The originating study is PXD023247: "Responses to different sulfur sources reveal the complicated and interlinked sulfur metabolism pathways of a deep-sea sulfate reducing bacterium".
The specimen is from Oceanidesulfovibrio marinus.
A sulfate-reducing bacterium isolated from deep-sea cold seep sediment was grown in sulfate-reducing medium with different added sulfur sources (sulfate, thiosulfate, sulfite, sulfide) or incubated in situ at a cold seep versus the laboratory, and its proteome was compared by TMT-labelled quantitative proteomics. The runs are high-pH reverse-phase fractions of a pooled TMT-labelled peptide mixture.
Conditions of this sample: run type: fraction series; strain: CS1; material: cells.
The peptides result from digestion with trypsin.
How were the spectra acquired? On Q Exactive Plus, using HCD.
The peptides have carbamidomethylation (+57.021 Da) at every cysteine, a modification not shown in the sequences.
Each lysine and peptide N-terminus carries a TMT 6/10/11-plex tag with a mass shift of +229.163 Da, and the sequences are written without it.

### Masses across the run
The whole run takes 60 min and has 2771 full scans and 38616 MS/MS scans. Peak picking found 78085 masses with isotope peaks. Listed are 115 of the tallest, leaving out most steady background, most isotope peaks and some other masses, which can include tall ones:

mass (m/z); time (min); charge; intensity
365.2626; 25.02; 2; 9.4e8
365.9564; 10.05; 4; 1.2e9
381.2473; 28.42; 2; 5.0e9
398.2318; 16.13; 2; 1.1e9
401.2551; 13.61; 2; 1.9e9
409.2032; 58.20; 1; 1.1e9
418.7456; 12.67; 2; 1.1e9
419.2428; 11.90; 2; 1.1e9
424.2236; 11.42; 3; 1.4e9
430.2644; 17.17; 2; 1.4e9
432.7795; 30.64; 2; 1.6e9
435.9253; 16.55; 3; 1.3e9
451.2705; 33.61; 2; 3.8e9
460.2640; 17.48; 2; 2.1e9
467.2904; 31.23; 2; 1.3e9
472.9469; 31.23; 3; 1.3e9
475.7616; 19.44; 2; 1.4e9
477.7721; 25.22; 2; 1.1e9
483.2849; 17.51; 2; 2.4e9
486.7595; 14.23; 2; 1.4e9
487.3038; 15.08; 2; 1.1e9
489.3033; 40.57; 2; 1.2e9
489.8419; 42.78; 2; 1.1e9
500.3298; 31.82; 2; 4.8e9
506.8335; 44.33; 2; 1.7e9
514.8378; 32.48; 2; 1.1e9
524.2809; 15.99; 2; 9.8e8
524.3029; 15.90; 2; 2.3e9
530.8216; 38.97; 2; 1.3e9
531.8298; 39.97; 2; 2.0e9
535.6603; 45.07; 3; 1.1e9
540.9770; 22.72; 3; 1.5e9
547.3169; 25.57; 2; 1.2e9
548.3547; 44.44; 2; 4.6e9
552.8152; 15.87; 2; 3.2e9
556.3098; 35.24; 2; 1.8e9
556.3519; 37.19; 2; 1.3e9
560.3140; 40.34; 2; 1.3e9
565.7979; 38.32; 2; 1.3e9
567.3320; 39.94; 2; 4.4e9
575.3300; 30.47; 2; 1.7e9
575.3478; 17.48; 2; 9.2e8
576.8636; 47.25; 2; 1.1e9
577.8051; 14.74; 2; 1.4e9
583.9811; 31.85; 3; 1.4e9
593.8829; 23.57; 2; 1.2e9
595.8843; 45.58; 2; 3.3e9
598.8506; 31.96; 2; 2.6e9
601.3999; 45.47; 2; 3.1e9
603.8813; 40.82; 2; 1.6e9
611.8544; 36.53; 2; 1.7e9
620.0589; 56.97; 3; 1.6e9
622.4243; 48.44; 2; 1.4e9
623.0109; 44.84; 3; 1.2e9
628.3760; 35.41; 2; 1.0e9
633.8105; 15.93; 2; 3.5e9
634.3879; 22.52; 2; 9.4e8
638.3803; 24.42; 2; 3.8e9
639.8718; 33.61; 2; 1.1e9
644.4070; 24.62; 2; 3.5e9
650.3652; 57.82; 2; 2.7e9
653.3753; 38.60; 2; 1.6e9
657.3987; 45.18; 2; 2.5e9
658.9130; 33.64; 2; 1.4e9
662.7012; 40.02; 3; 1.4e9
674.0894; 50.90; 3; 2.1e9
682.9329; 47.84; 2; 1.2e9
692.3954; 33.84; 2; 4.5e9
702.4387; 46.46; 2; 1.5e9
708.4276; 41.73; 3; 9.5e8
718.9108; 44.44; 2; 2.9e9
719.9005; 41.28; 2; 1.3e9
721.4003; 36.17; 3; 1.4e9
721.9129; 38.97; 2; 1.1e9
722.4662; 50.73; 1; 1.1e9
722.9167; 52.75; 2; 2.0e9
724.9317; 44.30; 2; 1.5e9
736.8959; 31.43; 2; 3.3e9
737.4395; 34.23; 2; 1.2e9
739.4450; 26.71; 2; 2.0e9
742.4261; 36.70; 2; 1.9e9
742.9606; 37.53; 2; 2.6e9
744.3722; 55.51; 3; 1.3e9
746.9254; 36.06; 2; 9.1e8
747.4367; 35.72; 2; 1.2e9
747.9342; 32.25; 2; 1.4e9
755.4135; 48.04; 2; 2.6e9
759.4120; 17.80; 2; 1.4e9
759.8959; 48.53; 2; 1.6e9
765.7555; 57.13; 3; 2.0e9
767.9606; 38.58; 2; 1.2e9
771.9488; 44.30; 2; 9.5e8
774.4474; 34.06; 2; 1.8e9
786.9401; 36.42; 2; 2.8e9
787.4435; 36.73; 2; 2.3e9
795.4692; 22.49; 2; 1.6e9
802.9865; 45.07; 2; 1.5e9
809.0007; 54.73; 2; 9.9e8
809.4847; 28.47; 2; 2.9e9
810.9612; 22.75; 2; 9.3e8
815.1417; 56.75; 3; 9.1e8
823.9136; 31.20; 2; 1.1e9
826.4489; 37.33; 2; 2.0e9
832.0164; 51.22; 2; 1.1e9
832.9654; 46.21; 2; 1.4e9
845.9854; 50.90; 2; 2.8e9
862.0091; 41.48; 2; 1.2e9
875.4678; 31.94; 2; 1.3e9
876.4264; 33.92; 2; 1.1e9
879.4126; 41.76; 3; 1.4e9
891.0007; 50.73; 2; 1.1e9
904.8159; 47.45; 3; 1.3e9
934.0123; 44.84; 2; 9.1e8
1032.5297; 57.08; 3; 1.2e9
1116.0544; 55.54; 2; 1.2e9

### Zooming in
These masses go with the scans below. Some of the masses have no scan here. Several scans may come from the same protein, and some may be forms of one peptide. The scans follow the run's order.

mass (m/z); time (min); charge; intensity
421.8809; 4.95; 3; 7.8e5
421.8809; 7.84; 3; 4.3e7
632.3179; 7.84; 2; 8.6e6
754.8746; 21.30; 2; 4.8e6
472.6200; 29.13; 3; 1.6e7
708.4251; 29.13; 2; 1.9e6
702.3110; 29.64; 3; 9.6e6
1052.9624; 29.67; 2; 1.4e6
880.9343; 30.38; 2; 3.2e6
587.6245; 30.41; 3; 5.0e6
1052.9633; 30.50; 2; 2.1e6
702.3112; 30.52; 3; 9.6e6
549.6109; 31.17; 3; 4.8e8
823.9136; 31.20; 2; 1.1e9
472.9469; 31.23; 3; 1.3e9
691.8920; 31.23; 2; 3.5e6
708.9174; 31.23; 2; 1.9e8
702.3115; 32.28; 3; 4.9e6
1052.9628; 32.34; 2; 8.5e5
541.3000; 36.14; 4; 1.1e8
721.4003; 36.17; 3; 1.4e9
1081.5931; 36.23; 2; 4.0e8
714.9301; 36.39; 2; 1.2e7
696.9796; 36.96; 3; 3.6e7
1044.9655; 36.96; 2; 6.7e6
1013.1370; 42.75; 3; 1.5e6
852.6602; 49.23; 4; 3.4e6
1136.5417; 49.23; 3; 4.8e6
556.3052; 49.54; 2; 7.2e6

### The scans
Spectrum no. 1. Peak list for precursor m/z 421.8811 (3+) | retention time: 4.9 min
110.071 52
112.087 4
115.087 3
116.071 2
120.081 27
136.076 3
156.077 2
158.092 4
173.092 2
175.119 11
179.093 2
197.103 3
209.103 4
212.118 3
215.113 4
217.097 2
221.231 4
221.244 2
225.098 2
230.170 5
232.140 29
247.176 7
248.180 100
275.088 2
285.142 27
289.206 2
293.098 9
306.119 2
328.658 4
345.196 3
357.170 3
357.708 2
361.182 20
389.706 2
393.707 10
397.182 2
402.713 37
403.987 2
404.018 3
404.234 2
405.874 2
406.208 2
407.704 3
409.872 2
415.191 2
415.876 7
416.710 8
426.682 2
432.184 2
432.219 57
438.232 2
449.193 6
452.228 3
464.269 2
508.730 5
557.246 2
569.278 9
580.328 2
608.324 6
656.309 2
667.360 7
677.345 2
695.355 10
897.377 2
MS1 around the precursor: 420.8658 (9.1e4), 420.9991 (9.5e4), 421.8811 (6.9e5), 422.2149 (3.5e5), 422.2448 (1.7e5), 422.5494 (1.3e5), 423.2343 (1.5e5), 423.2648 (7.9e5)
ID: FSSGSHAEGR (almost certain, 99%)
Source protein: Adenylyl-sulfate reductase subunit alpha (DQK91_00230, A0A6P1ZPA3)
Interpreted peaks: 110.07 H immonium, 112.09 R-NH3 immonium, 120.08 F immonium, 158.09 y1-NH3, 175.12 y1, 197.10 int(SH-CO), 209.10 int(HA), 215.11 y2-NH3, 225.10 int(SH), 230.17 tag ion, 232.14 y2, 285.14 y5 2+, 328.66 y6 2+, 357.17 y7 2+, 361.18 y3, 407.70 b6-H2O 2+, 415.19 y4-NH3, 415.88 prec-H2O 3+, 416.71 b6 2+, 432.22 y4, 452.23 b7 2+, 464.27 b2, 569.28 y5, 580.33 a4, 608.32 b4, 656.31 y6, 667.36 a5, 677.35 b5-H2O, 695.36 b5

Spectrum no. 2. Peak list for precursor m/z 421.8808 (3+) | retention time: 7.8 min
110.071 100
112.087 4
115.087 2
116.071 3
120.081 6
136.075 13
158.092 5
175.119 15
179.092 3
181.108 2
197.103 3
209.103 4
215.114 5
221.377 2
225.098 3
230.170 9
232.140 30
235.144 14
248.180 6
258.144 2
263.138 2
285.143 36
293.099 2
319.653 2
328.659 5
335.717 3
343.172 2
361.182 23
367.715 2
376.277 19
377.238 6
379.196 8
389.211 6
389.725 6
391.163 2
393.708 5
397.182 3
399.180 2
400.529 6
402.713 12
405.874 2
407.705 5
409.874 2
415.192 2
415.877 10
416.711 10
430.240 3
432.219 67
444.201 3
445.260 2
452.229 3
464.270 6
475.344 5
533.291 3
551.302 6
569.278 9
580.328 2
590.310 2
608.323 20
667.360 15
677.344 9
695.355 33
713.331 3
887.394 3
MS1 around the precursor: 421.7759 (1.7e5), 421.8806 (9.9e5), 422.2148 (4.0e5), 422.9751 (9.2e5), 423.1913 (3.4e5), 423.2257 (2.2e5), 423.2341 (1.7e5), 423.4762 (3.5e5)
Same precursor as scan 1, but 3 min later. Shared peaks include that scan's b7 2+, y1, y2, y3, y4, y5, y5 2+ and y6 2+.
ID: FSSGSHAEGR (almost certain, 99%)
Source protein: Adenylyl-sulfate reductase subunit alpha (DQK91_00230, A0A6P1ZPA3)
Interpreted peaks: 110.07 H immonium, 112.09 R-NH3 immonium, 120.08 F immonium, 158.09 y1-NH3, 175.12 y1, 181.11 int(HA-CO), 197.10 int(SH-CO), 209.10 int(HA), 215.11 y2-NH3, 225.10 int(SH), 230.17 tag ion, 232.14 y2, 285.14 y5 2+, 319.65 y6-H2O 2+, 328.66 y6 2+, 343.17 y3-H2O, 361.18 y3, 377.24 b1, 407.71 b6-H2O 2+, 415.19 y4-NH3, 415.88 prec-H2O 3+, 416.71 b6 2+, 432.22 y4, 444.20 y9 2+, 452.23 b7 2+, 464.27 b2, 533.29 b3-H2O, 551.30 b3, 569.28 y5, 580.33 a4, 590.31 b4-H2O, 608.32 b4, 667.36 a5, 677.34 b5-H2O, 695.36 b5, 713.33 y7, 887.39 y9

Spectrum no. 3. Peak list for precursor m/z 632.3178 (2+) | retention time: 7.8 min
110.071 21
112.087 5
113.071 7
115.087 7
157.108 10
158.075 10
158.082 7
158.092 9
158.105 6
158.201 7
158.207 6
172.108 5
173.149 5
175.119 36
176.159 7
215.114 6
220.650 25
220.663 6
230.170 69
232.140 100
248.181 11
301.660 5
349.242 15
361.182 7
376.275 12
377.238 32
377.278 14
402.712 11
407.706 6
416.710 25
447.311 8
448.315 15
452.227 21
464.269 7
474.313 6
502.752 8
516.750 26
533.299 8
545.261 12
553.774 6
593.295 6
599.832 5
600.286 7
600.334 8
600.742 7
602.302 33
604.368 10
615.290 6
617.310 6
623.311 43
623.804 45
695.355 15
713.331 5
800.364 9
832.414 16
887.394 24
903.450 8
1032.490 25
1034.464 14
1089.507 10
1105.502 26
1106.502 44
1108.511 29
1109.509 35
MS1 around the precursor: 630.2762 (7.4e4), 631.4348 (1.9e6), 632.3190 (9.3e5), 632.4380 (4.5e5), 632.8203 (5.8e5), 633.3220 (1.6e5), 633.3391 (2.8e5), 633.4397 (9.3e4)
The same neutral mass as scan 1, in a different charge state, but 3 min later. Recurring here: that scan's b2, b5, b6 2+, b7 2+, y1, y2 and y3.
ID: FSSGSHAEGR (almost certain, 99%)
Source protein: Adenylyl-sulfate reductase subunit alpha (DQK91_00230, A0A6P1ZPA3)
Interpreted peaks: 110.07 H immonium, 112.09 R-NH3 immonium, 157.11 y1-H2O, 158.09 y1-NH3, 175.12 y1, 215.11 y2-NH3, 230.17 tag ion, 232.14 y2, 349.24 a1, 361.18 y3, 377.24 b1, 407.71 b6-H2O 2+, 416.71 b6 2+, 452.23 b7 2+, 464.27 b2, 516.75 b8 2+, 545.26 b9 2+, 623.31 prec-H2O 2+, 623.80 prec-NH3 2+, 695.36 b5, 713.33 y7, 800.36 y8, 832.41 b6, 887.39 y9, 903.45 b7, 1032.49 b8, 1089.51 b9

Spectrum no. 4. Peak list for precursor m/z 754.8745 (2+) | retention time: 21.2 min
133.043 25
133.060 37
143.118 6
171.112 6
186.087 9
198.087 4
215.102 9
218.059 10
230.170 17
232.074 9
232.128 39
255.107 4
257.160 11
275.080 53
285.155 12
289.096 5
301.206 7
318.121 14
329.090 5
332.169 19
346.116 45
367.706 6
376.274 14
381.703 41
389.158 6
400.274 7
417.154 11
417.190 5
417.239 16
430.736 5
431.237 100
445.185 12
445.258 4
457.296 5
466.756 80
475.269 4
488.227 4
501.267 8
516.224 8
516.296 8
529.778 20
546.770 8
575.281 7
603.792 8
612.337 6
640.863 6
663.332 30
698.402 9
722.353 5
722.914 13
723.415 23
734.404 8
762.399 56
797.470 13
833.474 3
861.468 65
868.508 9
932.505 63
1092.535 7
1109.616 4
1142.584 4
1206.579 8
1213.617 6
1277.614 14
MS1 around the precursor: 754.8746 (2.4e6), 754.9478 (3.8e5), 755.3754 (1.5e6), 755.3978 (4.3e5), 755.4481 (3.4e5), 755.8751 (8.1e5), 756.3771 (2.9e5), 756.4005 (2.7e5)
ID: TNAM(+15.99)VVACGGAVN (almost certain, 99%)
Source protein: Adenylyl-sulfate reductase subunit alpha (DQK91_00230, A0A6P1ZPA3)
Interpreted peaks: 133.04 C(cam) immonium, 133.06 y1, 186.09 int(GGA), 215.10 y2-NH3, 230.17 tag ion, 232.13 y2, 275.08 int(CGG), 285.16 y3-H2O, 289.10 int(ACG), 346.12 int(ACGG), 445.26 b2, 516.30 b3, 663.33 b4, 698.40 b5-CH4SO, 734.40 a5, 762.40 b5, 797.47 b6-CH4SO, 833.47 a6, 861.47 b6, 868.51 b7-CH4SO, 932.51 b7, 1092.54 b8, 1142.58 b10-CH4SO, 1206.58 b10, 1213.62 b11-CH4SO, 1277.61 b11

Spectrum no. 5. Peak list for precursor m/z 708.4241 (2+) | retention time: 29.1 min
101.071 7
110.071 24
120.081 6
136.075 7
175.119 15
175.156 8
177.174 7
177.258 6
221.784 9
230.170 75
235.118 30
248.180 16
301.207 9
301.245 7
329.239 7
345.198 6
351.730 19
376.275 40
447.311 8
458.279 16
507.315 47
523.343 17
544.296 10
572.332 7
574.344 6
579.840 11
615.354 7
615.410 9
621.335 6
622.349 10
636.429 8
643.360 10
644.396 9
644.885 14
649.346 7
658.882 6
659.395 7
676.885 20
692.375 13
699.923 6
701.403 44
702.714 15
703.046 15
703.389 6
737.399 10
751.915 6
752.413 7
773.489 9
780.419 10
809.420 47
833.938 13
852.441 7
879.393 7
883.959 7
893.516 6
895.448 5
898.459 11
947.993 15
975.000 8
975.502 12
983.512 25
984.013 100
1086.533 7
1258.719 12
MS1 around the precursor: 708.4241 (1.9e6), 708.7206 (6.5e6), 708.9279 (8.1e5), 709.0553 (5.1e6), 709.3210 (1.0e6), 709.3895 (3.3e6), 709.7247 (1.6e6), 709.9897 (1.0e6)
ID: ANEVHIFK (almost certain, 99%)
Source protein: Adenylyl-sulfate reductase subunit alpha (DQK91_00230, A0A6P1ZPA3)
Interpreted peaks: 110.07 H immonium, 120.08 F immonium, 230.17 tag ion, 301.21 b1, 376.28 y1, 523.34 y2, 544.30 b3, 636.43 y3, 643.36 b4, 773.49 y4, 780.42 b5

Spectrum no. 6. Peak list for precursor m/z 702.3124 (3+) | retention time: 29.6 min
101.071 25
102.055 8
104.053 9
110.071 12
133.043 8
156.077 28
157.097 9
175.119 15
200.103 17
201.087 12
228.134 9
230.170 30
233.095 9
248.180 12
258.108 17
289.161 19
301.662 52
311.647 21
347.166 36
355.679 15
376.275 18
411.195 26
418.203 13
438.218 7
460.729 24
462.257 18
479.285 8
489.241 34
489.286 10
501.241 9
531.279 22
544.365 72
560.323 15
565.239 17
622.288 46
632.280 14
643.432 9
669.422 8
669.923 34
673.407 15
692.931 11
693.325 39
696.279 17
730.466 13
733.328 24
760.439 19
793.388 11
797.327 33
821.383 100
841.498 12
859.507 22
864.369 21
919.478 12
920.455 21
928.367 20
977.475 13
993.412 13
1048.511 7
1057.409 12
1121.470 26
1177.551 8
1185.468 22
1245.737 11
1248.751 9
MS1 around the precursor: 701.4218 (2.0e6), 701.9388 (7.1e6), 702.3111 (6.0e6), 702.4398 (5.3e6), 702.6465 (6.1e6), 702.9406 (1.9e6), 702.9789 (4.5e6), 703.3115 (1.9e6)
ID: TMCAQVGAEMTMM(+15.99)ENR (highly likely, 95%)
Source protein: Adenylyl-sulfate reductase subunit alpha (DQK91_00230, A0A6P1ZPA3)
Interpreted peaks: 101.07 Q immonium, 102.06 E immonium, 104.05 M immonium, 133.04 C(cam) immonium, 175.12 y1, 228.13 int(VGA), 230.17 tag ion, 258.11 int(GAE), 289.16 y2, 418.20 y3, 462.26 b2, 501.24 y4-CH4SO, 565.24 y4, 622.29 b3, 632.28 y5-CH4SO, 693.33 b4, 696.28 y5, 733.33 y6-CH4SO, 793.39 a5, 797.33 y6, 821.38 b5, 864.37 y7-CH4SO, 920.46 b6, 928.37 y7, 977.48 b7, 993.41 y8-CH4SO, 1048.51 b8, 1057.41 y8, 1121.47 y10-CH4SO, 1177.55 b9, 1185.47 y10

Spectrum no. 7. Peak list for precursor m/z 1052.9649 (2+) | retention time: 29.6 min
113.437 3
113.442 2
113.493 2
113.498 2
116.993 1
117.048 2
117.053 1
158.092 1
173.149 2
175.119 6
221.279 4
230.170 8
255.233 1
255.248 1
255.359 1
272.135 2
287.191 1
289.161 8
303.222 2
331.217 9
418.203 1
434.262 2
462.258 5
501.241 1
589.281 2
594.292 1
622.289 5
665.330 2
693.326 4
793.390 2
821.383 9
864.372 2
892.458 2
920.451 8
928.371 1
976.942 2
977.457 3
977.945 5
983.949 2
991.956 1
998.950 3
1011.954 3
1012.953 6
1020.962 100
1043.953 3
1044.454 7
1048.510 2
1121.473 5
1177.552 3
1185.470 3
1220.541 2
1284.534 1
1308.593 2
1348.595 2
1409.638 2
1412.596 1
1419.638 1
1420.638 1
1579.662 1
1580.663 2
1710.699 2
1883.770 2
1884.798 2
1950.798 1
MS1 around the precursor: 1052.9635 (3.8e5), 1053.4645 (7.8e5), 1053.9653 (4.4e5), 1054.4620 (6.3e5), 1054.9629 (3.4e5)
Same neutral mass as scan 6, in a different charge state and at about the same time. A modification may sit on another residue here, which would move the fragments between the two sites. Recurring here: that scan's b6, b8, b9, y1, y2, y3, y7 and y10.
ID: TMCAQVGAEMTM(+15.99)MENR (about even, 60%) or TMCAQVGAEMTMM(+15.99)ENR (less likely, 35%)
Source protein: Adenylyl-sulfate reductase subunit alpha (DQK91_00230, A0A6P1ZPA3)
Interpreted peaks, taking the likeliest candidate: 158.09 y1-NH3, 175.12 y1, 230.17 tag ion, 272.14 y2-NH3, 289.16 y2, 303.22 a1, 331.22 b1, 418.20 y3, 434.26 a2, 462.26 b2, 594.29 a3, 622.29 b3, 665.33 a4, 693.33 b4, 793.39 a5, 821.38 b5, 864.37 y7-CH4SO, 892.46 a6, 920.45 b6, 928.37 y7, 1020.96 prec-CH4SO 2+, 1043.95 prec-H2O 2+, 1044.45 prec-NH3 2+, 1048.51 b8, 1121.47 y10-CH4SO, 1177.55 b9, 1185.47 y10, 1220.54 y11-CH4SO, 1284.53 y11, 1308.59 b10, 1348.60 y12-CH4SO, 1409.64 b11, 1412.60 y12, 1419.64 y13-CH4SO, 1420.64 y13-CH4SO 13C, 1579.66 y14-CH4SO, 1580.66 y14-CH4SO 13C, 1710.70 y15-CH4SO

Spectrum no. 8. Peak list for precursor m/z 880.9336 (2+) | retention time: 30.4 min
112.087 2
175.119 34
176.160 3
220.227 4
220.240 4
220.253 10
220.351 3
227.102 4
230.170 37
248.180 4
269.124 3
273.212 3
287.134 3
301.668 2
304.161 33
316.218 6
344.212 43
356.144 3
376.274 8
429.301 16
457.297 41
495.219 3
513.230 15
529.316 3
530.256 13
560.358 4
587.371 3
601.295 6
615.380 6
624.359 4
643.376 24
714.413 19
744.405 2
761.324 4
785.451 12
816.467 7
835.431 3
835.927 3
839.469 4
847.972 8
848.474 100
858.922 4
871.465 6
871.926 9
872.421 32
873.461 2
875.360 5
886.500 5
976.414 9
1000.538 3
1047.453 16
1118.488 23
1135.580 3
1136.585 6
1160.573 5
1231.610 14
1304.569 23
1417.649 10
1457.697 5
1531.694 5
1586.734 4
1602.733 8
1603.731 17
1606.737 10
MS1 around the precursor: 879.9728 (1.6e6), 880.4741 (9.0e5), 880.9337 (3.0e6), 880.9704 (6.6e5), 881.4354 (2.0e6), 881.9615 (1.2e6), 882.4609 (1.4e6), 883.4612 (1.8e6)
ID: NLWAATNCAPEER (almost certain, 99%)
Source protein: Adenylyl-sulfate reductase subunit alpha (DQK91_00230, A0A6P1ZPA3)
Interpreted peaks: 112.09 R-NH3 immonium, 175.12 y1, 227.10 int(PE), 230.17 tag ion, 287.13 y2-NH3, 304.16 y2, 316.22 a1, 344.21 b1, 356.14 int(PEE), 429.30 a2, 457.30 b2, 513.23 y4-NH3, 530.26 y4, 601.30 y5, 615.38 a3, 643.38 b3, 714.41 b4, 761.32 y6, 785.45 b5, 871.93 prec-H2O 2+, 872.42 prec-NH3 2+, 875.36 y7, 886.50 b6, 976.41 y8, 1000.54 b7, 1047.45 y9, 1118.49 y10, 1160.57 b8, 1231.61 b9, 1304.57 y11, 1417.65 y12, 1457.70 b11, 1586.73 b12

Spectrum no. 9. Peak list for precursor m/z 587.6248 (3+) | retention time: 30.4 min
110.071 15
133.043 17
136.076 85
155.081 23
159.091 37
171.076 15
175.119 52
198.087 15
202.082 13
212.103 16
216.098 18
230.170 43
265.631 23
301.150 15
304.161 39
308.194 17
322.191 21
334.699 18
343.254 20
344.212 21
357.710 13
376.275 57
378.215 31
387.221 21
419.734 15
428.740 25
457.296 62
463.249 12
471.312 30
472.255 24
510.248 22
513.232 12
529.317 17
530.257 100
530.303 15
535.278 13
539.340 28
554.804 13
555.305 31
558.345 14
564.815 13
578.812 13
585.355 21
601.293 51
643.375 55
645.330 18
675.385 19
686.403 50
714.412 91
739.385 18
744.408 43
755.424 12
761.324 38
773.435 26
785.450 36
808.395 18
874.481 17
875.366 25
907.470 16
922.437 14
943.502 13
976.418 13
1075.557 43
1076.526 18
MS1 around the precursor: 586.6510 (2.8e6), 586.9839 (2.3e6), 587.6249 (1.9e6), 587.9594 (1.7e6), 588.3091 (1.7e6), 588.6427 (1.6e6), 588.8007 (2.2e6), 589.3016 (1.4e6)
The same neutral mass as scan 8, at another charge and at about the same time. Recurring here: scan 8's b5, y1, y2, y4, y5, y6, y7 and y8.
ID: NLWAATNCAPEER (almost certain, 99%)
Source protein: Adenylyl-sulfate reductase subunit alpha (DQK91_00230, A0A6P1ZPA3)
Interpreted peaks: 133.04 C(cam) immonium, 159.09 W immonium, 175.12 y1, 230.17 tag ion, 265.63 y4 2+, 301.15 y5 2+, 304.16 y2, 344.21 b1, 457.30 b2, 513.23 y4-NH3, 530.26 y4, 601.29 y5, 643.38 b3, 714.41 b4, 761.32 y6, 785.45 b5, 875.37 y7, 976.42 y8

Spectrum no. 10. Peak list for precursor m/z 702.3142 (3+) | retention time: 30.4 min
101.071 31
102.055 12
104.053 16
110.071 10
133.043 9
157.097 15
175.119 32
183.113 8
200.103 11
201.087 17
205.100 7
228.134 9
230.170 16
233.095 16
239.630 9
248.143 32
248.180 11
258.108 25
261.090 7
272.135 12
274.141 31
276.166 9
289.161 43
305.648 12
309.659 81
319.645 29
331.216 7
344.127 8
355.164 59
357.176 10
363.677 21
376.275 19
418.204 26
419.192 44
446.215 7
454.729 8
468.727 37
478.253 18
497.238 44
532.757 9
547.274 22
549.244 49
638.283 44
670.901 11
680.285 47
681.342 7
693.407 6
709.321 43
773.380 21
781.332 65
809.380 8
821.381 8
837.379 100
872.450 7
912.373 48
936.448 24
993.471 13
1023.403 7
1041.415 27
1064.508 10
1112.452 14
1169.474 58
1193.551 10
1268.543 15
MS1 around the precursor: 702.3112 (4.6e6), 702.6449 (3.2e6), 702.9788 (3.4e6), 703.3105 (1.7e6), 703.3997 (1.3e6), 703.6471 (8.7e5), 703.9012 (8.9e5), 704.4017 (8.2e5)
Same precursor as scan 6. A modification may sit on another residue here, which would move the fragments between the two sites. Shared peaks include that scan's y1, y2 and y3.
ID: TM(+15.99)CAQVGAEMTMMENR (almost certain, 99%)
Source protein: Adenylyl-sulfate reductase subunit alpha (DQK91_00230, A0A6P1ZPA3)
Interpreted peaks: 101.07 Q immonium, 102.06 E immonium, 104.05 M immonium, 133.04 C(cam) immonium, 157.10 int(VG), 175.12 y1, 200.10 int(AQ), 201.09 int(AE), 205.10 int(MT-CO), 228.13 int(QV), 230.17 tag ion, 233.10 int(MT), 258.11 int(GAE), 261.09 int(EM), 272.14 y2-NH3, 289.16 y2, 331.22 b1, 357.18 int(VGAE), 418.20 y3, 478.25 b2, 549.24 y4, 638.28 b3, 680.29 y5, 709.32 b4, 773.38 b5-CH4SO, 781.33 y6, 809.38 a5, 837.38 b5, 872.45 b6-CH4SO, 912.37 y7, 936.45 b6, 993.47 b7, 1023.40 y8-H2O, 1041.42 y8, 1064.51 b8, 1112.45 y9, 1169.47 y10, 1193.55 b9, 1268.54 y11

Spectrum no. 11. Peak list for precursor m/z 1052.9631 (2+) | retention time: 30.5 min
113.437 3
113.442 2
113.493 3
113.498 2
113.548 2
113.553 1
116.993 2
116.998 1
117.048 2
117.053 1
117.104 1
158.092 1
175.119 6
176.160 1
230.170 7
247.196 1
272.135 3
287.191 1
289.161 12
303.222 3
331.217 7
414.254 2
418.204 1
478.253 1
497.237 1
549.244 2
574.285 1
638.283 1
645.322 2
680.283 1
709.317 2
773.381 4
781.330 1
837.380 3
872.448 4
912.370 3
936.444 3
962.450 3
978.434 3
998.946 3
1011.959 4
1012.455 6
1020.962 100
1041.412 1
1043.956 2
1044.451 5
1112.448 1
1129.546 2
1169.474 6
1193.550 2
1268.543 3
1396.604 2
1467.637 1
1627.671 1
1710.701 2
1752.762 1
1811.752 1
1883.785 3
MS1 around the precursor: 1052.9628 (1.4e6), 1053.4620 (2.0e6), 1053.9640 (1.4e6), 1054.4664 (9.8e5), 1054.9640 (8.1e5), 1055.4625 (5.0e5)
The same neutral mass as scan 6, in a different charge state. A modification may sit on another residue here, which would move the fragments between the two sites. Shared peaks include that scan's y1, y2 and y3.
ID: TM(+15.99)CAQVGAEMTMMENR (almost certain, 99%)
Source protein: Adenylyl-sulfate reductase subunit alpha (DQK91_00230, A0A6P1ZPA3)
Interpreted peaks: 158.09 y1-NH3, 175.12 y1, 230.17 tag ion, 272.14 y2-NH3, 289.16 y2, 303.22 a1, 331.22 b1, 414.25 b2-CH4SO, 418.20 y3, 478.25 b2, 549.24 y4, 574.29 b3-CH4SO, 638.28 b3, 645.32 b4-CH4SO, 680.28 y5, 709.32 b4, 773.38 b5-CH4SO, 781.33 y6, 837.38 b5, 872.45 b6-CH4SO, 912.37 y7, 936.44 b6, 1020.96 prec-CH4SO 2+, 1041.41 y8, 1043.96 prec-H2O 2+, 1044.45 prec-NH3 2+, 1112.45 y9, 1129.55 b9-CH4SO, 1169.47 y10, 1193.55 b9, 1268.54 y11, 1396.60 y12, 1467.64 y13, 1627.67 y14, 1710.70 y15-CH4SO, 1752.76 b14-CH4SO

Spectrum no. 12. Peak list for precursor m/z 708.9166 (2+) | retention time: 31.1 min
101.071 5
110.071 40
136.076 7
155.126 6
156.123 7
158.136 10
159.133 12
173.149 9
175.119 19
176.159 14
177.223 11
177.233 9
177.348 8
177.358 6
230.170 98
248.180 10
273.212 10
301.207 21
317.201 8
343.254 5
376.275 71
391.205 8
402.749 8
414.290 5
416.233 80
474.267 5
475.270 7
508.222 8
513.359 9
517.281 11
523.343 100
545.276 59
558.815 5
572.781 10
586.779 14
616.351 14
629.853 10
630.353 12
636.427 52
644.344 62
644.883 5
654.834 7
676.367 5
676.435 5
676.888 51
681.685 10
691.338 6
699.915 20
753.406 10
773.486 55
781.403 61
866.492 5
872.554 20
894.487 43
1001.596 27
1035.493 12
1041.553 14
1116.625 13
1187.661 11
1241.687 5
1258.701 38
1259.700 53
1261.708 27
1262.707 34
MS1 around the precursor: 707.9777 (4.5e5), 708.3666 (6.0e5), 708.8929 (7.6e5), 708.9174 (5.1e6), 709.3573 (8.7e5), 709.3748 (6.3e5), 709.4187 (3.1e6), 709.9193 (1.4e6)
Compared with scan 5, the neutral mass is about 0.99 Da heavier. Recurring here: scan 5's b1, y1, y2, y3 and y4. Moved by the same mass: that scan's b3 to 545.28, b4 to 644.34, b5 to 781.40.
ID: AN(+0.98)EVHIFK (almost certain, 99%)
Source protein: Adenylyl-sulfate reductase subunit alpha (DQK91_00230, A0A6P1ZPA3)
Interpreted peaks: 110.07 H immonium, 230.17 tag ion, 273.21 a1, 301.21 b1, 376.28 y1, 391.21 b5 2+, 416.23 b2, 517.28 a3, 523.34 y2, 545.28 b3, 558.82 y7 2+, 616.35 a4, 636.43 y3, 644.34 b4, 699.92 prec-H2O 2+, 753.41 a5, 773.49 y4, 781.40 b5, 866.49 a6, 872.55 y5, 894.49 b6, 1001.60 y6, 1041.55 b7, 1116.63 y7

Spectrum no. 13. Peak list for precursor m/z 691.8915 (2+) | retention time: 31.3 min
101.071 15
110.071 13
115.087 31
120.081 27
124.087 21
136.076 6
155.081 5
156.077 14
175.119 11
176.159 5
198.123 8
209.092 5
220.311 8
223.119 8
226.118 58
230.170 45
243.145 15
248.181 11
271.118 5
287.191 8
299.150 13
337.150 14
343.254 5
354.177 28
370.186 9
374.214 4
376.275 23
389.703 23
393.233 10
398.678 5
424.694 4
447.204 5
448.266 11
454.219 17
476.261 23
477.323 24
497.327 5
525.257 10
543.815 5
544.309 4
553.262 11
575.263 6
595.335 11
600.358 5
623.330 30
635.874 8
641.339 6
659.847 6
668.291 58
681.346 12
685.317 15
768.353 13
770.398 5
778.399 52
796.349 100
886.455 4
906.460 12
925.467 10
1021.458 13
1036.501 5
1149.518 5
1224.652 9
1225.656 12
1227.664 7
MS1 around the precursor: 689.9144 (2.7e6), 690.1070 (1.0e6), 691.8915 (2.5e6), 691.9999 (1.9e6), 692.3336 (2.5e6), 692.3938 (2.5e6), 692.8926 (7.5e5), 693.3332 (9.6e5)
ID: GPIYMDTK (highly likely, 90%)
Source protein: Adenylyl-sulfate reductase subunit alpha (DQK91_00230, A0A6P1ZPA3)
Interpreted peaks: 136.08 Y immonium, 230.17 tag ion, 287.19 b1, 376.28 y1, 477.32 y2, 497.33 b3, 886.46 y5, 906.46 b6

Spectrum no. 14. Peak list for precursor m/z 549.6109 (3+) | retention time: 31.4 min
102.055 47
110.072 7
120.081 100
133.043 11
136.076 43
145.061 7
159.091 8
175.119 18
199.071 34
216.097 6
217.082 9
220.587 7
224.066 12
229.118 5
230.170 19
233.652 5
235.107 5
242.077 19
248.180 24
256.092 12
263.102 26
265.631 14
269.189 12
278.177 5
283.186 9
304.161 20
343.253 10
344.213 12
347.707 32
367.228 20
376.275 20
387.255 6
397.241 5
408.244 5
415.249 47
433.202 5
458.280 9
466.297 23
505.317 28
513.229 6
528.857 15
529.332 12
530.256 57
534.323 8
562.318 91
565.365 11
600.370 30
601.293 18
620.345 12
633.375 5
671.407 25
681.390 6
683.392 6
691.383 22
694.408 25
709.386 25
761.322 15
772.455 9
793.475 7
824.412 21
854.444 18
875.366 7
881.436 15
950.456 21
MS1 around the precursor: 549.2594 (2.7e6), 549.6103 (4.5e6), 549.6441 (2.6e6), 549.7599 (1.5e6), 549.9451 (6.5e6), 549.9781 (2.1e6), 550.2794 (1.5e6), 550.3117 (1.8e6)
Against scan 9, this peptide measures about 114.04 Da lighter. Recurring here: that scan's y1, y2, y4, y4 2+, y5, y6 and y7. Shifted by that mass: that scan's b2 to 343.25 (b1 here), b3 to 529.33 (b2 here), b4 to 600.37 (b3 here), b5 to 671.41 (b4 here).
ID: LWAATNCAPEER (almost certain, 99%)
Source protein: Adenylyl-sulfate reductase subunit alpha (DQK91_00230, A0A6P1ZPA3)
Interpreted peaks: 102.06 E immonium, 133.04 C(cam) immonium, 159.09 W immonium, 175.12 y1, 230.17 tag ion, 265.63 y4 2+, 304.16 y2, 343.25 b1, 433.20 y3, 513.23 y4-NH3, 529.33 b2, 530.26 y4, 600.37 b3, 601.29 y5, 671.41 b4, 761.32 y6, 772.46 b5, 875.37 y7

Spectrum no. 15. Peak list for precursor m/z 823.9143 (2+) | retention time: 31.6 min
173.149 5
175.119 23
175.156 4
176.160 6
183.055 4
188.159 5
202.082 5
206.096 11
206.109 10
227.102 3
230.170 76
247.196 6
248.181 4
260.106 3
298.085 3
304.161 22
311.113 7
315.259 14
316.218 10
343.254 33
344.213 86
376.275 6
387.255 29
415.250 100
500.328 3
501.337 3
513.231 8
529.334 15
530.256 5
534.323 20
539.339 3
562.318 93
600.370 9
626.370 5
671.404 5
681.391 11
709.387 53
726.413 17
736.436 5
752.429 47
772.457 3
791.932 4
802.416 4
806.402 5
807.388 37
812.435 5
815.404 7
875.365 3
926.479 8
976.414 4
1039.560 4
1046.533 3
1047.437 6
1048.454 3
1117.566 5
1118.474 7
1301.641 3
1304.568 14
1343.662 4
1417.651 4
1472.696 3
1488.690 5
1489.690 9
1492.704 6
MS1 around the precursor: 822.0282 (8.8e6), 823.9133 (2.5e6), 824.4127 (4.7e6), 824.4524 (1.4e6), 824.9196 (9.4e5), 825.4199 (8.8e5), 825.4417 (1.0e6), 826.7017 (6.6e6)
Same neutral mass as scan 14, at another charge and at about the same time. The peaks in common include that scan's b2, b3, b4, b5, y1, y2, y4 and y7.
ID: LWAATNCAPEER (almost certain, 99%)
Source protein: Adenylyl-sulfate reductase subunit alpha (DQK91_00230, A0A6P1ZPA3)
Interpreted peaks: 175.12 y1, 230.17 tag ion, 304.16 y2, 315.26 a1, 343.25 b1, 501.34 a2, 513.23 y4-NH3, 529.33 b2, 530.26 y4, 600.37 b3, 671.40 b4, 772.46 b5, 815.40 prec-NH3 2+, 875.37 y7, 976.41 y8, 1046.53 b7, 1117.57 b8, 1304.57 y11, 1343.66 b10, 1472.70 b11

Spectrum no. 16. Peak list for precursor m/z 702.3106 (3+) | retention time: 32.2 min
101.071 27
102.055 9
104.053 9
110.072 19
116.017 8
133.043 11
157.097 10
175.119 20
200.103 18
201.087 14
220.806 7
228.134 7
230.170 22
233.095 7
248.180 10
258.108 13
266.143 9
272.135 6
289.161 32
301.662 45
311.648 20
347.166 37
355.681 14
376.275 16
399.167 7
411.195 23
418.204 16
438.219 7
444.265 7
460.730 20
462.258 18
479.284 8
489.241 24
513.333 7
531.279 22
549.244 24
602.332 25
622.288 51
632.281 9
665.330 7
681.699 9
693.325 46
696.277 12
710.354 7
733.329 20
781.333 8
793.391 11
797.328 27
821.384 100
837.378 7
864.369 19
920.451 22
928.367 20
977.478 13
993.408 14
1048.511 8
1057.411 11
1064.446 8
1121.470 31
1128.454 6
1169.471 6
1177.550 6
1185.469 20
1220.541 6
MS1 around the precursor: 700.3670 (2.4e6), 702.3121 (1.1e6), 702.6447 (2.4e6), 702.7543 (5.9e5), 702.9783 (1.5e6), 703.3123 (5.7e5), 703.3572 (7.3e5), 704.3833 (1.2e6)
Same neutral mass as scan 11, in a different charge state, but 2 min later. A modification may sit on another residue here, which would move the fragments between the two sites. Shared peaks include scan 11's y1, y2, y3 and y4.
ID: TMCAQVGAEMTM(+15.99)MENR (highly likely, 95%)
Source protein: Adenylyl-sulfate reductase subunit alpha (DQK91_00230, A0A6P1ZPA3)
Interpreted peaks: 101.07 Q immonium, 102.06 E immonium, 104.05 M immonium, 133.04 C(cam) immonium, 157.10 int(VG), 175.12 y1, 200.10 int(AQ), 201.09 int(AE), 228.13 int(QV), 230.17 tag ion, 233.10 int(MT), 258.11 int(GAE), 272.14 y2-NH3, 289.16 y2, 399.17 y6 2+, 418.20 y3, 462.26 b2, 549.24 y4, 622.29 b3, 632.28 y5-CH4SO, 665.33 a4, 693.33 b4, 696.28 y5, 733.33 y6-CH4SO, 793.39 a5, 797.33 y6, 821.38 b5, 864.37 y7-CH4SO, 920.45 b6, 928.37 y7, 977.48 b7, 993.41 y8-CH4SO, 1048.51 b8, 1057.41 y8, 1064.45 y9-CH4SO, 1121.47 y10-CH4SO, 1128.45 y9, 1177.55 b9, 1185.47 y10, 1220.54 y11-CH4SO

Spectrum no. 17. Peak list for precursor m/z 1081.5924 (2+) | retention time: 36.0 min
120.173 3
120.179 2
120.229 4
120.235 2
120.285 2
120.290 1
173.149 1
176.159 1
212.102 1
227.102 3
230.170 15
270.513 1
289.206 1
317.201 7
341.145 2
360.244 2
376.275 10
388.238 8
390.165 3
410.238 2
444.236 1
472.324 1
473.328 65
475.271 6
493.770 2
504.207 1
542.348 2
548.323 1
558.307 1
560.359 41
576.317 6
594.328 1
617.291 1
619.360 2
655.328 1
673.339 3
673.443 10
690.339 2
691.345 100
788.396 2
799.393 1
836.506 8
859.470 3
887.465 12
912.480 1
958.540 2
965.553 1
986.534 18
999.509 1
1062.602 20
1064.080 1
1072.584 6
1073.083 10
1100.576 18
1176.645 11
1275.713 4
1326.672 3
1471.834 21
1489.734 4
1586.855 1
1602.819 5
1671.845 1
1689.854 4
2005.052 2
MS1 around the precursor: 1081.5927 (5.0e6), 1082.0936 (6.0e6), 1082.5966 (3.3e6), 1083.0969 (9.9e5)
ID: SASTDPVVNPEYISPK (almost certain, 99%)
Source protein: Adenylyl-sulfate reductase subunit alpha (DQK91_00230, A0A6P1ZPA3)
Interpreted peaks: 212.10 int(NP), 227.10 int(PE), 230.17 tag ion, 289.21 a1, 317.20 b1, 341.15 int(NPE), 360.24 a2, 376.28 y1, 388.24 b2, 390.17 int(PEY), 410.24 int(PVVN), 473.33 y2, 475.27 b3, 504.21 int(NPEY), 542.35 y3-H2O, 548.32 a4, 558.31 b4-H2O, 560.36 y3, 576.32 b4, 673.34 b5-H2O, 673.44 y4, 691.35 b5, 788.40 b6, 836.51 y5, 859.47 a7, 887.47 b7, 958.54 a8, 965.55 y6, 986.53 b8, 1062.60 y7, 1072.58 prec-H2O 2+, 1073.08 prec-NH3 2+, 1100.58 b9, 1176.65 y8, 1275.71 y9, 1326.67 b11, 1471.83 y11, 1489.73 b12, 1586.86 y12, 1602.82 b13, 1671.85 b14-H2O, 1689.85 b14

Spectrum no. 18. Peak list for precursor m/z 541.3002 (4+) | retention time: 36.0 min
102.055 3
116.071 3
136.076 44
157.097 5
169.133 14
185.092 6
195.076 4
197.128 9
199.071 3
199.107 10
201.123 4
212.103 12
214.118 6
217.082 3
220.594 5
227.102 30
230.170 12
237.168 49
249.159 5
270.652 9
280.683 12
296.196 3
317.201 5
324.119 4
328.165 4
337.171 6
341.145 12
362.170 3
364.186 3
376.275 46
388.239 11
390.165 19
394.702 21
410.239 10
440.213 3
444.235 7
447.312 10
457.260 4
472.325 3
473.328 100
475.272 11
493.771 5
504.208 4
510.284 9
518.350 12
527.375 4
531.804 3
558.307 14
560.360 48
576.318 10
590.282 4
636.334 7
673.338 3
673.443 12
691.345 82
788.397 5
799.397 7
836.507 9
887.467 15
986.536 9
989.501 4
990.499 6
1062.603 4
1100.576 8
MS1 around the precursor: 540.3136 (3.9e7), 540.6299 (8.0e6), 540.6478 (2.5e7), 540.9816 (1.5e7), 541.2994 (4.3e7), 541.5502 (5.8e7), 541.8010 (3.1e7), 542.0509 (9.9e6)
Same neutral mass as scan 17, in a different charge state and at about the same time. Shared peaks include that scan's b8, b9, y1, y2, y3, y4, y5 and y7.
ID: SASTDPVVNPEYISPK (almost certain, 99%)
Source protein: Adenylyl-sulfate reductase subunit alpha (DQK91_00230, A0A6P1ZPA3)
Interpreted peaks: 102.06 E immonium, 136.08 Y immonium, 157.10 int(SP-CO), 169.13 int(PV-CO), 185.09 int(SP), 197.13 int(PV), 199.07 int(TD-H2O), 199.11 int(PE-CO), 201.12 int(IS), 212.10 int(NP), 214.12 int(VN), 217.08 int(TD), 227.10 int(PE), 230.17 tag ion, 237.17 y2 2+, 280.68 y3 2+, 296.20 int(PVV), 317.20 b1, 341.15 int(NPE), 364.19 int(YIS), 376.28 y1, 388.24 b2, 390.17 int(PEY), 410.24 int(PVVN), 440.21 int(VNPE), 457.26 b3-H2O, 473.33 y2, 475.27 b3, 504.21 int(NPEY), 531.80 y7 2+, 558.31 b4-H2O, 560.36 y3, 576.32 b4, 590.28 int(PEYIS), 636.33 int(PVVNPE), 673.34 b5-H2O, 673.44 y4, 691.35 b5, 788.40 b6, 836.51 y5, 887.47 b7, 986.54 b8, 1062.60 y7, 1100.58 b9

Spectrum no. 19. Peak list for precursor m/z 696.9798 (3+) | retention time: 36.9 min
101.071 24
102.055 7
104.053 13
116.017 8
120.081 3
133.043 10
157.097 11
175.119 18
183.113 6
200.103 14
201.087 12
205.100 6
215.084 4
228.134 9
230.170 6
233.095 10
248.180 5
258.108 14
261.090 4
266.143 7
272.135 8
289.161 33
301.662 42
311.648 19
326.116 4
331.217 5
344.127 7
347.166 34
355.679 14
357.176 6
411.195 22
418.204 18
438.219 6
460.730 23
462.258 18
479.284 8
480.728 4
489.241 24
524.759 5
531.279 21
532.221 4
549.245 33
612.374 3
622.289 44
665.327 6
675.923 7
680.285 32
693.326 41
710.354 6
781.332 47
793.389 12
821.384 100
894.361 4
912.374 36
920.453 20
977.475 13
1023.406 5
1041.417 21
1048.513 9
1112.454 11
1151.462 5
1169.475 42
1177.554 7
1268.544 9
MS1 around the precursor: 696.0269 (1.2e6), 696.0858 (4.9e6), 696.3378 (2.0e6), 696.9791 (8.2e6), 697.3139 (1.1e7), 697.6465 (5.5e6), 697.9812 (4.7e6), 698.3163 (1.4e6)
Against scan 16, this peptide measures about 15.99 Da lighter. Shared peaks include that scan's b6, b7, b8, b9, y1, y2, y3 and y4. Moved by the same mass: that scan's y5 to 680.29, y6 to 781.33, y7 to 912.37, y8 to 1041.42, y9 to 1112.45.
ID: TMCAQVGAEMTMMENR (almost certain, 99%)
Source protein: Adenylyl-sulfate reductase subunit alpha (DQK91_00230, A0A6P1ZPA3)
Interpreted peaks: 101.07 Q immonium, 102.06 E immonium, 104.05 M immonium, 133.04 C(cam) immonium, 157.10 int(VG), 175.12 y1, 200.10 int(AQ), 201.09 int(AE), 205.10 int(MT-CO), 215.08 int(MT-H2O), 228.13 int(QV), 230.17 tag ion, 233.10 int(MT), 258.11 int(GAE), 261.09 int(EM), 272.14 y2-NH3, 289.16 y2, 331.22 b1, 357.18 int(VGAE), 418.20 y3, 462.26 b2, 532.22 y4-NH3, 549.25 y4, 622.29 b3, 665.33 a4, 680.29 y5, 693.33 b4, 781.33 y6, 793.39 a5, 821.38 b5, 894.36 y7-H2O, 912.37 y7, 920.45 b6, 977.48 b7, 1023.41 y8-H2O, 1041.42 y8, 1048.51 b8, 1112.45 y9, 1151.46 y10-H2O, 1169.48 y10, 1177.55 b9, 1268.54 y11

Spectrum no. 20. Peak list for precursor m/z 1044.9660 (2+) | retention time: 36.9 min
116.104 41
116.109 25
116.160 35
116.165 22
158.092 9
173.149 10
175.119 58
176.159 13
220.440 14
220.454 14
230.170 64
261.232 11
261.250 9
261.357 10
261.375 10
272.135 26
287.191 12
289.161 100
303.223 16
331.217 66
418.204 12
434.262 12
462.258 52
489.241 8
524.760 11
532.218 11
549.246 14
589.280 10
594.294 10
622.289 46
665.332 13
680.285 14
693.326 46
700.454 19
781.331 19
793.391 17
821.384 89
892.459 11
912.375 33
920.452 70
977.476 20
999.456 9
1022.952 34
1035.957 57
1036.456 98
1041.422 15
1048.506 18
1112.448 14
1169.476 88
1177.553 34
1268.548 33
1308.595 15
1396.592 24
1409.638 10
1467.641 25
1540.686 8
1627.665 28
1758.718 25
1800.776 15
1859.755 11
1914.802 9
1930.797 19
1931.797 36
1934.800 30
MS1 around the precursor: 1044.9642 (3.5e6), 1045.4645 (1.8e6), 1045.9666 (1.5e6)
The same neutral mass as scan 19, at another charge and at about the same time. The peaks in common include that scan's y4, y5, y6, y7, y8, y9, y10 and y11.
ID: TMCAQVGAEMTMMENR (almost certain, 99%)
Source protein: Adenylyl-sulfate reductase subunit alpha (DQK91_00230, A0A6P1ZPA3)
Interpreted peaks: 158.09 y1-NH3, 175.12 y1, 230.17 tag ion, 272.14 y2-NH3, 289.16 y2, 303.22 a1, 331.22 b1, 418.20 y3, 434.26 a2, 462.26 b2, 532.22 y4-NH3, 549.25 y4, 594.29 a3, 622.29 b3, 665.33 a4, 680.29 y5, 693.33 b4, 781.33 y6, 793.39 a5, 821.38 b5, 892.46 a6, 912.38 y7, 920.45 b6, 977.48 b7, 1035.96 prec-H2O 2+, 1036.46 prec-NH3 2+, 1041.42 y8, 1048.51 b8, 1112.45 y9, 1169.48 y10, 1177.55 b9, 1268.55 y11, 1308.60 b10, 1396.59 y12, 1409.64 b11, 1467.64 y13, 1540.69 b12, 1627.67 y14, 1758.72 y15, 1800.78 b14, 1914.80 b15

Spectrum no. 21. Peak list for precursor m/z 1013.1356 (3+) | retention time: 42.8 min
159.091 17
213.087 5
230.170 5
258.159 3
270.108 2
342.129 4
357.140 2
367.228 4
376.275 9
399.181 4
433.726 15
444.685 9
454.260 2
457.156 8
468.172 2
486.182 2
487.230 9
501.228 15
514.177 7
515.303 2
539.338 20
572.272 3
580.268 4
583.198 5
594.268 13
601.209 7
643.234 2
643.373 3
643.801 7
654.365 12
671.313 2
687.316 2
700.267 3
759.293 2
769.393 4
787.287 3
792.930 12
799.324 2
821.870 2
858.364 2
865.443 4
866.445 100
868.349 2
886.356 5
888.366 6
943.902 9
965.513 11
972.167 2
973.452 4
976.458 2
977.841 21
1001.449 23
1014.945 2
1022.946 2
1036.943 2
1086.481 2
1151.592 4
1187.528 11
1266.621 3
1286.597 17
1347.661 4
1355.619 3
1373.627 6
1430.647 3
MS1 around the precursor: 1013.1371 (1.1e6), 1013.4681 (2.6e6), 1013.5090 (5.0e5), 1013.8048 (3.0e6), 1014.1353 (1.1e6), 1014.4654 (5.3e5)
ID: HSGCCGIWVSGPDEDWVPDDYK (almost certain, 99%)
Source protein: Adenylyl-sulfate reductase subunit alpha (DQK91_00230, A0A6P1ZPA3)
Interpreted peaks: 159.09 W immonium, 213.09 int(PD), 230.17 tag ion, 270.11 int(GPD), 342.13 int(PDE), 357.14 int(SGPD), 367.23 b1, 376.28 y1, 433.73 y5 2+, 444.69 b6 2+, 454.26 b2, 457.16 int(PDED), 501.23 b7 2+, 539.34 y2, 594.27 b8 2+, 643.23 int(PDEDW), 643.80 b9 2+, 654.37 y3, 671.31 b4, 687.32 b10 2+, 769.39 y4, 821.87 b13 2+, 866.45 y5, 888.37 b6, 943.90 b15 2+, 965.51 y6, 973.45 a7, 1001.45 b7, 1036.94 b16 2+, 1086.48 b17 2+, 1151.59 y7, 1187.53 b8, 1266.62 y8, 1286.60 b9, 1355.62 b10-H2O, 1373.63 b10, 1430.65 b11

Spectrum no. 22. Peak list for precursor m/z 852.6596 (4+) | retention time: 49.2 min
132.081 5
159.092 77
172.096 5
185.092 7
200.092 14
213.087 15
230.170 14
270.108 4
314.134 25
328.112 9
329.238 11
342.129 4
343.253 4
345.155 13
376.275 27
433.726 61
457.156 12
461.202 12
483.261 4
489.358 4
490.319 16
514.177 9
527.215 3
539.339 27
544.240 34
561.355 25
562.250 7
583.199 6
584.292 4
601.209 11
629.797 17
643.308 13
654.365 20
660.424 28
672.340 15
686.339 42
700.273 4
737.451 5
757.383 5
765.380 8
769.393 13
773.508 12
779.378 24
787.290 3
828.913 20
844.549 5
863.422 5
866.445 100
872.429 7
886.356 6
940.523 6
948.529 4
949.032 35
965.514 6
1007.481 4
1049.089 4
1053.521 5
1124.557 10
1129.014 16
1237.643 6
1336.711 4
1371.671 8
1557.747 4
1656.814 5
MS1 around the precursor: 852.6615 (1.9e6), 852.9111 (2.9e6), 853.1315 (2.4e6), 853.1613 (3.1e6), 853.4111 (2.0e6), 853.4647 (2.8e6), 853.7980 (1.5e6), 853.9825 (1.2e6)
Compared with scan 21, the neutral mass is about 370.22 Da heavier. Shared peaks include that scan's y1, y2, y3, y4, y5, y5 2+ and y6. Moved by the same mass, divided by the ion's charge: scan 21's b1 to 737.45 (b5 here), b6 2+ to 629.80 (b10 2+ here), b7 to 1371.67 (b11 here), b7 2+ to 686.34 (b11 2+ here), b8 to 1557.75 (b12 here).
ID: LLGSHSGCCGIWVSGPDEDWVPDDYK (almost certain, 99%)
Source protein: Adenylyl-sulfate reductase subunit alpha (DQK91_00230, A0A6P1ZPA3)
Interpreted peaks: 159.09 W immonium, 185.09 int(PD-CO), 213.09 int(PD), 230.17 tag ion, 270.11 int(GPD), 328.11 int(PDD), 342.13 int(PDE), 343.25 b1, 376.28 y1, 433.73 y5 2+, 457.16 int(PDED), 483.26 y6 2+, 539.34 y2, 629.80 b10 2+, 654.37 y3, 686.34 b11 2+, 737.45 b5, 769.39 y4, 779.38 b12 2+, 828.91 b13 2+, 863.42 b14-H2O 2+, 866.45 y5, 872.43 b14 2+, 965.51 y6, 1129.01 b19 2+, 1371.67 b11, 1557.75 b12, 1656.81 b13

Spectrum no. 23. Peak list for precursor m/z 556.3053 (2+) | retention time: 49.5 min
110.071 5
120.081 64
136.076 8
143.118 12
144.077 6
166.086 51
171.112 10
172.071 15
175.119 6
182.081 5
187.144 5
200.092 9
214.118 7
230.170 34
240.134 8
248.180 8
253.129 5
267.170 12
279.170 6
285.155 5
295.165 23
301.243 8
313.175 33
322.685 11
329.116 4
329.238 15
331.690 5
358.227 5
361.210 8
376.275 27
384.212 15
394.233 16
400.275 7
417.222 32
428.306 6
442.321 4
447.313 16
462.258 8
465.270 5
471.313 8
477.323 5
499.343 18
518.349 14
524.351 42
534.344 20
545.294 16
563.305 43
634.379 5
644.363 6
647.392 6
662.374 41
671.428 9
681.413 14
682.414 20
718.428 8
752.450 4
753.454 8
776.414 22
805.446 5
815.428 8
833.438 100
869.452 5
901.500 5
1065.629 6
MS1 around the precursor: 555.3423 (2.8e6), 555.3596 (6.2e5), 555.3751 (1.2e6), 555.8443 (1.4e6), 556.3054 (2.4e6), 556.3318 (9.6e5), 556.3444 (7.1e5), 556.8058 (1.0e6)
ID: MTTVNGLF (almost certain, 99%)
Source protein: Adenylyl-sulfate reductase subunit alpha (DQK91_00230, A0A6P1ZPA3)
Interpreted peaks: 120.08 F immonium, 166.09 y1, 230.17 tag ion, 279.17 y2, 285.16 int(NGL), 361.21 b1, 462.26 b2, 545.29 b3-H2O, 563.31 b3, 634.38 a4, 644.36 b4-H2O, 662.37 b4, 776.41 b5, 805.45 a6, 815.43 b6-H2O, 833.44 b6

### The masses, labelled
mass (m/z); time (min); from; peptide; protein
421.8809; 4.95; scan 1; FSSGSHAEGR; Adenylyl-sulfate reductase subunit alpha (A0A6P1ZPA3)
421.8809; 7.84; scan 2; FSSGSHAEGR; Adenylyl-sulfate reductase subunit alpha (A0A6P1ZPA3)
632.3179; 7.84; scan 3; FSSGSHAEGR; Adenylyl-sulfate reductase subunit alpha (A0A6P1ZPA3)
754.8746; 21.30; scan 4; TNAM(+15.99)VVACGGAVN; Adenylyl-sulfate reductase subunit alpha (A0A6P1ZPA3)
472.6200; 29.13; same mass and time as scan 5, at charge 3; ANEVHIFK; Adenylyl-sulfate reductase subunit alpha (A0A6P1ZPA3)
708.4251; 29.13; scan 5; ANEVHIFK; Adenylyl-sulfate reductase subunit alpha (A0A6P1ZPA3)
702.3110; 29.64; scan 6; TMCAQVGAEMTMM(+15.99)ENR; Adenylyl-sulfate reductase subunit alpha (A0A6P1ZPA3)
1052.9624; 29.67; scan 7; TMCAQVGAEMTM(+15.99)MENR (site uncertain); Adenylyl-sulfate reductase subunit alpha (A0A6P1ZPA3)
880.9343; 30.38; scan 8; NLWAATNCAPEER; Adenylyl-sulfate reductase subunit alpha (A0A6P1ZPA3)
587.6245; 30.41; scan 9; NLWAATNCAPEER; Adenylyl-sulfate reductase subunit alpha (A0A6P1ZPA3)
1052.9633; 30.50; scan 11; TM(+15.99)CAQVGAEMTMMENR; Adenylyl-sulfate reductase subunit alpha (A0A6P1ZPA3)
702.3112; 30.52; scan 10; TM(+15.99)CAQVGAEMTMMENR; Adenylyl-sulfate reductase subunit alpha (A0A6P1ZPA3)
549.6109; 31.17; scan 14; LWAATNCAPEER; Adenylyl-sulfate reductase subunit alpha (A0A6P1ZPA3)
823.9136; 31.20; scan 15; LWAATNCAPEER; Adenylyl-sulfate reductase subunit alpha (A0A6P1ZPA3)
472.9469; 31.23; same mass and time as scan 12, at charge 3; AN(+0.98)EVHIFK; Adenylyl-sulfate reductase subunit alpha (A0A6P1ZPA3)
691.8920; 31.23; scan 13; GPIYMDTK; Adenylyl-sulfate reductase subunit alpha (A0A6P1ZPA3)
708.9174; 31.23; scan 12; AN(+0.98)EVHIFK; Adenylyl-sulfate reductase subunit alpha (A0A6P1ZPA3)
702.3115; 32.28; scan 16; TMCAQVGAEMTM(+15.99)MENR; Adenylyl-sulfate reductase subunit alpha (A0A6P1ZPA3)
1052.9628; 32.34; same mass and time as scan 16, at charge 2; TMCAQVGAEMTM(+15.99)MENR; Adenylyl-sulfate reductase subunit alpha (A0A6P1ZPA3)
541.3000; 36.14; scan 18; SASTDPVVNPEYISPK; Adenylyl-sulfate reductase subunit alpha (A0A6P1ZPA3)
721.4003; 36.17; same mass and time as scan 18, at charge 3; SASTDPVVNPEYISPK; Adenylyl-sulfate reductase subunit alpha (A0A6P1ZPA3)
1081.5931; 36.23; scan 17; SASTDPVVNPEYISPK; Adenylyl-sulfate reductase subunit alpha (A0A6P1ZPA3)
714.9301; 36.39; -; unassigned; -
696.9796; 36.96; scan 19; TMCAQVGAEMTMMENR; Adenylyl-sulfate reductase subunit alpha (A0A6P1ZPA3)
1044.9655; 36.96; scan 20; TMCAQVGAEMTMMENR; Adenylyl-sulfate reductase subunit alpha (A0A6P1ZPA3)
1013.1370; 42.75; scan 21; HSGCCGIWVSGPDEDWVPDDYK; Adenylyl-sulfate reductase subunit alpha (A0A6P1ZPA3)
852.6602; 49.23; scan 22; LLGSHSGCCGIWVSGPDEDWVPDDYK; Adenylyl-sulfate reductase subunit alpha (A0A6P1ZPA3)
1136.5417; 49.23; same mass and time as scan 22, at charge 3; LLGSHSGCCGIWVSGPDEDWVPDDYK; Adenylyl-sulfate reductase subunit alpha (A0A6P1ZPA3)
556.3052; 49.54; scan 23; MTTVNGLF; Adenylyl-sulfate reductase subunit alpha (A0A6P1ZPA3)

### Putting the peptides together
- Scans 1, 2, 3, 4, 5, 6, 7, 8, 9, 10, 11, 12, 13, 14, 15, 16, 17, 18, 19, 20, 21, 22 and 23: 11 peptides of Adenylyl-sulfate reductase subunit alpha (DQK91_00230, A0A6P1ZPA3). These scans cover residues 216-236, 262-277, 349-356, 391-403, 414-439, 451-458, 471-480 and 523-538 of its 664 residues.